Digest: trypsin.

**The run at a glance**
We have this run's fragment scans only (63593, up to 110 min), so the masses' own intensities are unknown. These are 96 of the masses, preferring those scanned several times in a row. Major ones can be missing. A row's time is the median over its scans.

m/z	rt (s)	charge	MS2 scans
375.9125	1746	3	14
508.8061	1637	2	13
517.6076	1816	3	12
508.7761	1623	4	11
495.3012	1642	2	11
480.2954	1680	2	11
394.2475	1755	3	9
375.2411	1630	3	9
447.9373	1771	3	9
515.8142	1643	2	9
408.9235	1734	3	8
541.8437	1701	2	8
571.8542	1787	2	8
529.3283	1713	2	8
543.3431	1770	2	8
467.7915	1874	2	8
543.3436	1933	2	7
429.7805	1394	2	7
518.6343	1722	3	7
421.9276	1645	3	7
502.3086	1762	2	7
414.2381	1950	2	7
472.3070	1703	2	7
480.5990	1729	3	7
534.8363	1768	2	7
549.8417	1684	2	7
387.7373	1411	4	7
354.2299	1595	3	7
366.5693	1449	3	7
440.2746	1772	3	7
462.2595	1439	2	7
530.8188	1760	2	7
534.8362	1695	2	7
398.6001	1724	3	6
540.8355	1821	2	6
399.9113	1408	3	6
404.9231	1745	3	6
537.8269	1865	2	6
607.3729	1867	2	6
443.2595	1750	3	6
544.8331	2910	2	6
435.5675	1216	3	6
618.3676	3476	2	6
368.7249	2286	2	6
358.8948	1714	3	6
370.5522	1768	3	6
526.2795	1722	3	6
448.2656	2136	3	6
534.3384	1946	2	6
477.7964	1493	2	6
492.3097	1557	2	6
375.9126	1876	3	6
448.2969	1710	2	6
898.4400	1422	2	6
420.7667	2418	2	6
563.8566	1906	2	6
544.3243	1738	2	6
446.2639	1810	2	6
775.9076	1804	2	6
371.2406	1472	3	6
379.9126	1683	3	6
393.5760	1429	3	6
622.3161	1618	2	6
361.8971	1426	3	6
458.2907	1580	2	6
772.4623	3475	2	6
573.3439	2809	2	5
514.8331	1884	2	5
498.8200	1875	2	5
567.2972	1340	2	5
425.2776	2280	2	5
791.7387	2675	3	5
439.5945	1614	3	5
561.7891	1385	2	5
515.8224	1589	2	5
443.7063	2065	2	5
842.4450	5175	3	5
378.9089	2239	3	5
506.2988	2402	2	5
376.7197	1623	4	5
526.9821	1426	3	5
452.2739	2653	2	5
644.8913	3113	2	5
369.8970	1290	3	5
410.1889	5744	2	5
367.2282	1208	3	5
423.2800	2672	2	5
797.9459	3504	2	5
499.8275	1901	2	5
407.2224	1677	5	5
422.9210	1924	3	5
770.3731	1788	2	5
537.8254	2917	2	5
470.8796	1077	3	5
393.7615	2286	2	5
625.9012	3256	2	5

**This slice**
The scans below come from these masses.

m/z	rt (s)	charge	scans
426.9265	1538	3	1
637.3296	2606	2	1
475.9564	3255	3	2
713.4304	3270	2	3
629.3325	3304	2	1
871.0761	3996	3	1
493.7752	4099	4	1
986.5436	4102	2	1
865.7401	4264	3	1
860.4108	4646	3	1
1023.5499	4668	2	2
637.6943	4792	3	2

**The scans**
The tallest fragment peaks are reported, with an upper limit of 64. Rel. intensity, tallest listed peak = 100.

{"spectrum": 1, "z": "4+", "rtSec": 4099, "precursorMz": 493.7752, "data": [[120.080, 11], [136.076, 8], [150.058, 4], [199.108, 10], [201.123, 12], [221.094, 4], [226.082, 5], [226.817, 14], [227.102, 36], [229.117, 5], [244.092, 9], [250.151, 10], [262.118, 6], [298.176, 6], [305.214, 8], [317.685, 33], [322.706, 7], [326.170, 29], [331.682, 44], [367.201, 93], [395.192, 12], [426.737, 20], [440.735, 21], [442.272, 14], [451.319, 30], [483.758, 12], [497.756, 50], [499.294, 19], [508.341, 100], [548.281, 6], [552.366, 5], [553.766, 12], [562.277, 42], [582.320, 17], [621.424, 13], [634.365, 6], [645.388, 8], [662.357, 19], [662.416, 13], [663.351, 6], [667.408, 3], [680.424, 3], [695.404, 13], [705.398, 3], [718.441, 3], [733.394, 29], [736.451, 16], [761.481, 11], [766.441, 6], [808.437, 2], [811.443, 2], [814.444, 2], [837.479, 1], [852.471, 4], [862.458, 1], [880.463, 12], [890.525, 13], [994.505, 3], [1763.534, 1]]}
Assignment: (tmtpro)-HGYAFNELDLGK(tmtpro)
Chance of being right: 0.99
Runners-up: nothing close
Fragment annotation:
- y2, 508.341
- b4++, 367.201
- b6++, 497.756
- b3++, 331.682
- b7++, 562.277
- y1, 451.319
- b4, 733.394
- b5++, 440.735
- b2, 499.294
- b3, 662.357
- y4, 736.451
- b1, 442.272
- y3, 621.424
- internal LD-CO, 201.123
- b7-NH3++, 553.766
- b5, 880.463
- immonium F, 120.080
- b2++, 250.151
- internal NE, 244.092
- immonium Y, 136.076
- intact tag, 305.214
- internal FN, 262.118
- a3, 634.365
- internal NE-H2O, 226.082
- internal LD, 229.117
- a5, 852.471
- a4, 705.398
- b6, 994.505
- y4-H2O, 718.441
- b5-H2O, 862.458

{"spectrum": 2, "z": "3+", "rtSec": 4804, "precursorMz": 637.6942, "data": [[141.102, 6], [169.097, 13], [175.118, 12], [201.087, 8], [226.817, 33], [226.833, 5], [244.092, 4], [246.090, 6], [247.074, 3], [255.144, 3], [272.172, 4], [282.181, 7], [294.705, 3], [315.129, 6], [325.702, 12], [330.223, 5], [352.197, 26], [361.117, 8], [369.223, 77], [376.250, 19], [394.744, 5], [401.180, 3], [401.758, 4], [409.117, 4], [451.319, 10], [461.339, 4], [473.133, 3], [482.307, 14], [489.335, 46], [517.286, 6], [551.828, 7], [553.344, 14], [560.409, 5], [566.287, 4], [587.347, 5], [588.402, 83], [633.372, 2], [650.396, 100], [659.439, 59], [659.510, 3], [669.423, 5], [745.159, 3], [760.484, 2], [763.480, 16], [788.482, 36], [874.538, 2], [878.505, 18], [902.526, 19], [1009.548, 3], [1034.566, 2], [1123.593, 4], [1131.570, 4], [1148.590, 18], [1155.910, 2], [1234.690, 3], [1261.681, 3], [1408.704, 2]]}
Assignment: (tmtpro)-ALVAENMDLPAIPPR
Chance of being right: 0.99
Runners-up: nothing close
Fragment annotation:
- y6, 650.396
- b3, 588.402
- y3, 369.223
- b4, 659.439
- b2, 489.335
- b5, 788.482
- y3-NH3, 352.197
- b1, 376.250
- b6, 902.526
- y8, 878.505
- b8, 1148.590
- y7, 763.480
- y4, 482.307
- y5, 553.344
- internal PA, 169.097
- y6++, 325.702
- y1, 175.118
- internal AE, 201.087
- internal NMD, 361.117
- internal LPA, 282.181
- internal PA-CO, 141.102
- internal NM, 246.090
- internal AEN, 315.129
- a3, 560.409
- internal EN, 244.092
- y10, 1123.593
- b8-NH3, 1131.570
- y2, 272.172
- a2, 461.339
- y9, 1009.548
- y2-NH3, 255.144
- b9, 1261.681
- internal MD, 247.074
- y6-NH3, 633.372
- a5, 760.484

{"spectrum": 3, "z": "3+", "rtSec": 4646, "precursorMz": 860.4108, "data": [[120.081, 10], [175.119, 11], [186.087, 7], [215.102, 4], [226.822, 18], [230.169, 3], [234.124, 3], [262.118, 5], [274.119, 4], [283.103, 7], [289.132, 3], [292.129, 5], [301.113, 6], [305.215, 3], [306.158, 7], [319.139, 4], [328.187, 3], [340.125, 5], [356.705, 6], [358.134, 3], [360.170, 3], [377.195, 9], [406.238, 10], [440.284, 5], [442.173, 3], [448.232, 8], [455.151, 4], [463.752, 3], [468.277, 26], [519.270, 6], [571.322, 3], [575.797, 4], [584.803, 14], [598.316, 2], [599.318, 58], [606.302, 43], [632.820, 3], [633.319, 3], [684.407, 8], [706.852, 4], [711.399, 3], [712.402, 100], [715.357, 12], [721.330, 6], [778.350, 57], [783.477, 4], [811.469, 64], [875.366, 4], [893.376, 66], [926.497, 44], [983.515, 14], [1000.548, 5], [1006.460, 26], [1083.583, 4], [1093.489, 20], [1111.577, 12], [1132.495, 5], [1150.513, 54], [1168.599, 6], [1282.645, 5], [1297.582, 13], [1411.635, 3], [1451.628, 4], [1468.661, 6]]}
Assignment: (tmtpro)-YMLVDGQGNFGSIDGDSAAAMR
Chance of being right: 0.99
Runners-up: nothing close
Fragment annotation:
- b3, 712.402
- y9, 893.376
- b4, 811.469
- b2, 599.318
- y8, 778.350
- y12, 1150.513
- b5, 926.497
- y6, 606.302
- y10, 1006.460
- b1, 468.277
- y11, 1093.489
- b6, 983.515
- y13, 1297.582
- b7, 1111.577
- y1, 175.119
- immonium F, 120.081
- y3, 377.195
- y4, 448.232
- a3, 684.407
- y2, 306.158
- internal GQ, 186.087
- y5, 519.270
- y7, 721.330
- b8, 1168.599
- internal DGQ, 301.113
- b9, 1282.645
- y12-H2O, 1132.495
- a1, 440.284
- internal FGS, 292.129
- internal NF, 262.118
- a4, 783.477
- internal VD, 215.102
- a7, 1083.583
- y15-NH3, 1451.628
- internal FGS-H2O, 274.119
- internal GNF, 319.139
- y9-H2O, 875.366
- internal NF-CO, 234.124
- a2, 571.322
- y14, 1411.635
- internal LVD, 328.187
- y2-NH3, 289.132
- intact tag, 305.215
- y3-NH3, 360.170
- internal DGQG, 358.134

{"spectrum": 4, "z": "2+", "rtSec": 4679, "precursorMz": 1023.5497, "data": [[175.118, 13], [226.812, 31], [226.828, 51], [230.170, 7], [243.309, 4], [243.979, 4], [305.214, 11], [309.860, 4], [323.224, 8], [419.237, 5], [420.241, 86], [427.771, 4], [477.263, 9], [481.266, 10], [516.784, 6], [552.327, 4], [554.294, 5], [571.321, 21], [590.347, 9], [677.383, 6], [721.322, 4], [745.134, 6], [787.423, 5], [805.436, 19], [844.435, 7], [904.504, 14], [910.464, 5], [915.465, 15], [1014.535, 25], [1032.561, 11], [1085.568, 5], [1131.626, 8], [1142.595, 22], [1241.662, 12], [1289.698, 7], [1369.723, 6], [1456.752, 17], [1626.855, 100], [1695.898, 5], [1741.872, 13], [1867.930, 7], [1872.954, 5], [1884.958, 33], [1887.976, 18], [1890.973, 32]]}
Assignment: (tmtpro)-N(deam)GISQVGAVASWPIADR
Chance of being right: 0.99
Runners-up: nothing close
Fragment annotation:
- y16, 1626.855
- b1, 420.241
- y9, 1014.535
- y11, 1142.595
- y5, 571.321
- b5, 805.436
- y14, 1456.752
- y8, 915.465
- b6, 904.504
- y1, 175.118
- y12, 1241.662
- b8, 1032.561
- intact tag, 305.214
- b2, 477.263
- b3, 590.347
- b9, 1131.626
- b11, 1289.698
- y7, 844.435
- b4, 677.383
- y13, 1369.723
- y5-NH3, 554.294
- y10, 1085.568
- b5-H2O, 787.423

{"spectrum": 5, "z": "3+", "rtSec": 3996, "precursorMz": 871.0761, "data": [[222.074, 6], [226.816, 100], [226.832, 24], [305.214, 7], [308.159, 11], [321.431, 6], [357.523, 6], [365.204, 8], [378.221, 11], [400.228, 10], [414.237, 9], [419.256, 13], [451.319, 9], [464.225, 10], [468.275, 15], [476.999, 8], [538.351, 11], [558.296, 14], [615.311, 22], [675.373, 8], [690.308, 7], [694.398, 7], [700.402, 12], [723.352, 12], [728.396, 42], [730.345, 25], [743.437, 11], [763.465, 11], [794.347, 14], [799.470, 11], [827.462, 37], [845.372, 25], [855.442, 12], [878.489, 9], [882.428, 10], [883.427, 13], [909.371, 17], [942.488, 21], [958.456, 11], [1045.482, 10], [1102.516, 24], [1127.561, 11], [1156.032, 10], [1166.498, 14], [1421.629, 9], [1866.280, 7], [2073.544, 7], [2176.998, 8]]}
Assignment: (tmtpro)-YM(ox)LVDGQGNFGSIDGDSAAAM(ox)R
Chance of being right: 0.90
Runners-up: nothing close
Fragment annotation:
- b3, 728.396
- b4, 827.462
- y8-CH4SO, 730.345
- y9-CH4SO, 845.372
- b2, 615.311
- b5, 942.488
- y9, 909.371
- b1, 468.275
- y6-CH4SO, 558.296
- y12, 1166.498
- y8, 794.347
- a3, 700.402
- a4, 799.470
- b7, 1127.561
- b4-CH4SO, 763.465
- y10-CH4SO, 958.456
- y4-CH4SO, 400.228
- y4, 464.225
- y11-CH4SO, 1045.482
- b5-CH4SO, 878.489
- intact tag, 305.214

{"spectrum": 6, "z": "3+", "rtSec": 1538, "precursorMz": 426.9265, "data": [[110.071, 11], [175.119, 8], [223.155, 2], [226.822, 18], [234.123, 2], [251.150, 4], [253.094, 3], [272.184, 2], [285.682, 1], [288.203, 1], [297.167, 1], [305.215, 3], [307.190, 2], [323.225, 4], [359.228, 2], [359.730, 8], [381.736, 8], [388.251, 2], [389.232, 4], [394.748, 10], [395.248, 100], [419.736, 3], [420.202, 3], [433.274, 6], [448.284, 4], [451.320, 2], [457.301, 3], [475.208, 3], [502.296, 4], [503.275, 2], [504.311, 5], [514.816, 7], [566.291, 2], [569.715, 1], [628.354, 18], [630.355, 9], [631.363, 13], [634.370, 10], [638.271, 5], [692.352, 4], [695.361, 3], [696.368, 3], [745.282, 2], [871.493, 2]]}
Assignment: none found

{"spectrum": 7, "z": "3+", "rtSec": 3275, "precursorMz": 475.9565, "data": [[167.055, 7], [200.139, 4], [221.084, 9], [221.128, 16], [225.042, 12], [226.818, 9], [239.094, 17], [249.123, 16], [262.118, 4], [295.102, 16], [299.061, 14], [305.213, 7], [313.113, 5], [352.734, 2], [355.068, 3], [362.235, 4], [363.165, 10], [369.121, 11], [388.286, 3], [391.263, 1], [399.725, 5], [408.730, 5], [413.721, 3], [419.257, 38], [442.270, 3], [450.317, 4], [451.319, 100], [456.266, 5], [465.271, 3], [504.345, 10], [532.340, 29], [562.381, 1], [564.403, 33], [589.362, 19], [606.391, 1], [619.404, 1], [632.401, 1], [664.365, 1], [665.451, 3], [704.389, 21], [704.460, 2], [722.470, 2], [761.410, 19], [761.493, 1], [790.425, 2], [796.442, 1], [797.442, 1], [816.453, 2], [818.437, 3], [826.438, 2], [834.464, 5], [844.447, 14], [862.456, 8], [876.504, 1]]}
Assignment: (tmtpro)-GGLGDGTLK(tmtpro)
Chance of being right: 0.99
Runners-up: nothing close
Fragment annotation:
- y1, 451.319
- b2, 419.257
- y2, 564.403
- b3, 532.340
- b5, 704.389
- b4, 589.362
- b6, 761.410
- b7-H2O, 844.447
- a3, 504.345
- b7, 862.456
- intact tag, 305.213
- a7, 834.464
- b1, 362.235
- y3, 665.451
- y4, 722.470
- y4-H2O++, 352.734
- y4-H2O, 704.460
- a2, 391.263
- y6-H2O, 876.504

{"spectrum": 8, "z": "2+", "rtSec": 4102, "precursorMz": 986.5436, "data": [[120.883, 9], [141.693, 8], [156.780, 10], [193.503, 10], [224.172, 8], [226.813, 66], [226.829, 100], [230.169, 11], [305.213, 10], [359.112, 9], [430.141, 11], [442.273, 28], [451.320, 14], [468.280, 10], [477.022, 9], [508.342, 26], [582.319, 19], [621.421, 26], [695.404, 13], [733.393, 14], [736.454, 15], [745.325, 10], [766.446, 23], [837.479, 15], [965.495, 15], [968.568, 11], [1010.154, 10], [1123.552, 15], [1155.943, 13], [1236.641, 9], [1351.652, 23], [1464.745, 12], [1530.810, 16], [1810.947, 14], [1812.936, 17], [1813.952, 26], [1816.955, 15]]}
The same neutral mass as scan 1, in a different charge state and at about the same time. Recurring here: that scan's b1, b4, y1, y2, y3 and y4.
Assignment: (tmtpro)-HGYAFNELDLGK(tmtpro)
Chance of being right: 0.99
Runners-up: nothing close
Fragment annotation:
- b1, 442.273
- y2, 508.342
- y3, 621.421
- b9, 1351.652
- y11, 1530.810
- b7, 1123.552
- y4, 736.454
- b4, 733.393
- y1, 451.320
- b10, 1464.745
- intact tag, 305.213
- b8, 1236.641

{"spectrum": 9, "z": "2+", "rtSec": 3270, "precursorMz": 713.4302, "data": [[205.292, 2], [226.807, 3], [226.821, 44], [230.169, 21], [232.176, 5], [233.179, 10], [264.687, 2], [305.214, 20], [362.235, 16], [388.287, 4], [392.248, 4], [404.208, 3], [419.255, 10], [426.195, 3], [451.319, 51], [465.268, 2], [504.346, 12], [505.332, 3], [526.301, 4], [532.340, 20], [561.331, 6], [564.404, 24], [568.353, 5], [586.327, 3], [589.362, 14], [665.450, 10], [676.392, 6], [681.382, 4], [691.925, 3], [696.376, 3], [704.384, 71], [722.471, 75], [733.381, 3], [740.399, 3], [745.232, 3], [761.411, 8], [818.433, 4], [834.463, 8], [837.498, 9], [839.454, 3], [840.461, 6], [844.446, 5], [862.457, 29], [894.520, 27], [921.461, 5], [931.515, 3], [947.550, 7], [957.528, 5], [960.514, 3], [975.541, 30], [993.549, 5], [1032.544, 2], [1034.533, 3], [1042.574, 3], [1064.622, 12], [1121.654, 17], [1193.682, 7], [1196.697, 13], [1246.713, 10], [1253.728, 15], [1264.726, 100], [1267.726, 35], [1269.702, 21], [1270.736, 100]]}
The same neutral mass as scan 7, in a different charge state and at about the same time. The peaks in common include that scan's b4, b5, b6, b7, y1, y2, y3 and y4.
Assignment: (tmtpro)-GGLGDGTLK(tmtpro)
Chance of being right: 0.99
Runners-up: nothing close
Fragment annotation:
- y4, 722.471
- b5, 704.384
- y1, 451.319
- b8, 975.541
- b7, 862.457
- y6, 894.520
- y2, 564.404
- b3, 532.340
- intact tag, 305.214
- b1, 362.235
- b4, 589.362
- a3, 504.346
- y8, 1064.622
- b2, 419.255
- y3, 665.450
- y5, 837.498
- a7, 834.463
- b6, 761.411
- a8, 947.550
- a5, 676.392
- b7-H2O, 844.446
- b8-H2O, 957.528

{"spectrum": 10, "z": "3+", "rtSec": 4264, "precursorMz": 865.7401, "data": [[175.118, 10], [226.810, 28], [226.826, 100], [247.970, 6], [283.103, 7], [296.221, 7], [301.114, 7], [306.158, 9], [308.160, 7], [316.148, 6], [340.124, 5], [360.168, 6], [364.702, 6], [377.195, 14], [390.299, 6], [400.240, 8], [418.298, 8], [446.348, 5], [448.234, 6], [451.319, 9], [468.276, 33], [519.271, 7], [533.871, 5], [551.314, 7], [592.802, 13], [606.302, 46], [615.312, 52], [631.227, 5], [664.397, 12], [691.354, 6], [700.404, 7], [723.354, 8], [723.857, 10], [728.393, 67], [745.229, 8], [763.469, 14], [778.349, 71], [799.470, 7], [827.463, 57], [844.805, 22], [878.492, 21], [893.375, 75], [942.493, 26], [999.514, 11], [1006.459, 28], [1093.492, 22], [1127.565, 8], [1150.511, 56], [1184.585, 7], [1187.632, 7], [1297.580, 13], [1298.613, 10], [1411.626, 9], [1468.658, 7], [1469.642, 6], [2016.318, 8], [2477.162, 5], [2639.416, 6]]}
Compared with scan 5, this peptide measures about 16.01 Da lighter. Shared peaks include that scan's b1, b2, b3, b4, b5 and b7. Moved by the same mass: scan 5's y8 to 778.349, y9 to 893.375, y12 to 1150.511.
Assignment: (tmtpro)-YM(ox)LVDGQGNFGSIDGDSAAAMR
Chance of being right: 0.99
Runners-up: nothing close
Fragment annotation:
- y9, 893.375
- y8, 778.349
- b3, 728.393
- b4, 827.463
- y12, 1150.511
- b2, 615.312
- y6, 606.302
- b1, 468.276
- y10, 1006.459
- b5, 942.493
- y11, 1093.492
- b5-CH4SO, 878.492
- b4-CH4SO, 763.469
- y3, 377.195
- y13, 1297.580
- b3-CH4SO, 664.397
- b6, 999.514
- y1, 175.118
- y2, 306.158
- y14, 1411.626
- b7, 1127.565
- b2-CH4SO, 551.314
- internal DGQ, 301.114
- y5, 519.271
- y15, 1468.658
- a4, 799.470
- a3, 700.404
- b8, 1184.585
- y4, 448.234
- internal SID, 316.148
- y3-NH3, 360.168

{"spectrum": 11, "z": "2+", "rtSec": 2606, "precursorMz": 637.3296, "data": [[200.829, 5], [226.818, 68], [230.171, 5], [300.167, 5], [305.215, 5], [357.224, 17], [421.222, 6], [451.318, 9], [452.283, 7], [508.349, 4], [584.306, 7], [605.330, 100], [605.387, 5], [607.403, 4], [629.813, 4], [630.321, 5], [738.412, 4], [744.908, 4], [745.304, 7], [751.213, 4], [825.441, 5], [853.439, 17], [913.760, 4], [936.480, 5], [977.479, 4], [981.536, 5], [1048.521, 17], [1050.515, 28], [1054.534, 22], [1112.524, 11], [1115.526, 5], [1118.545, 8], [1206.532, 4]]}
Assignment: (tmtpro)-FQASDM(ox)VR
Chance of being right: 0.90
Runners-up: nothing close
Fragment annotation:
- precursor-CH4SO++, 605.330
- y3-CH4SO, 357.224
- b5, 853.439
- b1, 452.283
- y3, 421.222
- b6-CH4SO, 936.480
- a5, 825.441
- intact tag, 305.215
- y6-CH4SO, 630.321
- b4, 738.412

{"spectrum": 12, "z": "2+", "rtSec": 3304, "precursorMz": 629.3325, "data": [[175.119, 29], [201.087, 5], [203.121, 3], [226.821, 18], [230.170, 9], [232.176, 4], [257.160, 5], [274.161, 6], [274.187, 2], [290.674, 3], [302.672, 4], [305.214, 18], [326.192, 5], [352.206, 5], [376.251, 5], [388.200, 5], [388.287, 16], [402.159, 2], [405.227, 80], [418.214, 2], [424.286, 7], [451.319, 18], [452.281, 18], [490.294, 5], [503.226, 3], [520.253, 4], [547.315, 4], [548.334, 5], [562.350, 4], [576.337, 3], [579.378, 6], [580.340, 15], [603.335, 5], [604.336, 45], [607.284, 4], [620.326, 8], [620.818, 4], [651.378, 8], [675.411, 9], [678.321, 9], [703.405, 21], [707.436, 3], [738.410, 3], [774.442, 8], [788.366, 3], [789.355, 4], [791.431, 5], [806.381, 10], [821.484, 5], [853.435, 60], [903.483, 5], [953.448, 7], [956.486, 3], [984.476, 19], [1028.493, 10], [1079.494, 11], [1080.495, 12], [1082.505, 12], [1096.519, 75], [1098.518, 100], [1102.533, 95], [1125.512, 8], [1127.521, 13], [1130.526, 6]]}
Against scan 11, the neutral mass is about 15.99 Da lighter. The peaks in common include that scan's b1, b4 and b5. Shifted by that mass: that scan's y3 to 405.227.
Assignment: (tmtpro)-FQASDMVR
Chance of being right: 0.99
Runners-up: nothing close
Fragment annotation:
- y3, 405.227
- b5, 853.435
- y1, 175.119
- b6, 984.476
- intact tag, 305.214
- b1, 452.281
- b2, 580.340
- y7, 806.381
- y6, 678.321
- b3, 651.378
- precursor-H2O++, 620.326
- a1, 424.286
- y3-NH3, 388.200
- y2-NH3, 257.160
- y7-NH3, 789.355
- precursor-NH3++, 620.818
- y5, 607.284
- y4, 520.253
- y4-NH3, 503.226
- a6, 956.486
- b4, 738.410
- y7-H2O, 788.366
- y2, 274.187
- internal QASD, 402.159

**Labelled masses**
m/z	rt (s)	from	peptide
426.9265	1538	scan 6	unknown
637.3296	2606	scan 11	(tmtpro)-FQASDM(ox)VR
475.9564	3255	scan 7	(tmtpro)-GGLGDGTLK(tmtpro)
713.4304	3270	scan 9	(tmtpro)-GGLGDGTLK(tmtpro)
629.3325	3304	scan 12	(tmtpro)-FQASDMVR
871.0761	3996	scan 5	(tmtpro)-YM(ox)LVDGQGNFGSIDGDSAAAM(ox)R
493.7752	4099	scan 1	(tmtpro)-HGYAFNELDLGK(tmtpro)
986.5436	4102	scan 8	(tmtpro)-HGYAFNELDLGK(tmtpro)
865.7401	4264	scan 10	(tmtpro)-YM(ox)LVDGQGNFGSIDGDSAAAMR
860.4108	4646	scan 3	(tmtpro)-YMLVDGQGNFGSIDGDSAAAMR
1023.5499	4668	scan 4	(tmtpro)-N(deam)GISQVGAVASWPIADR
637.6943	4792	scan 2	(tmtpro)-ALVAENMDLPAIPPR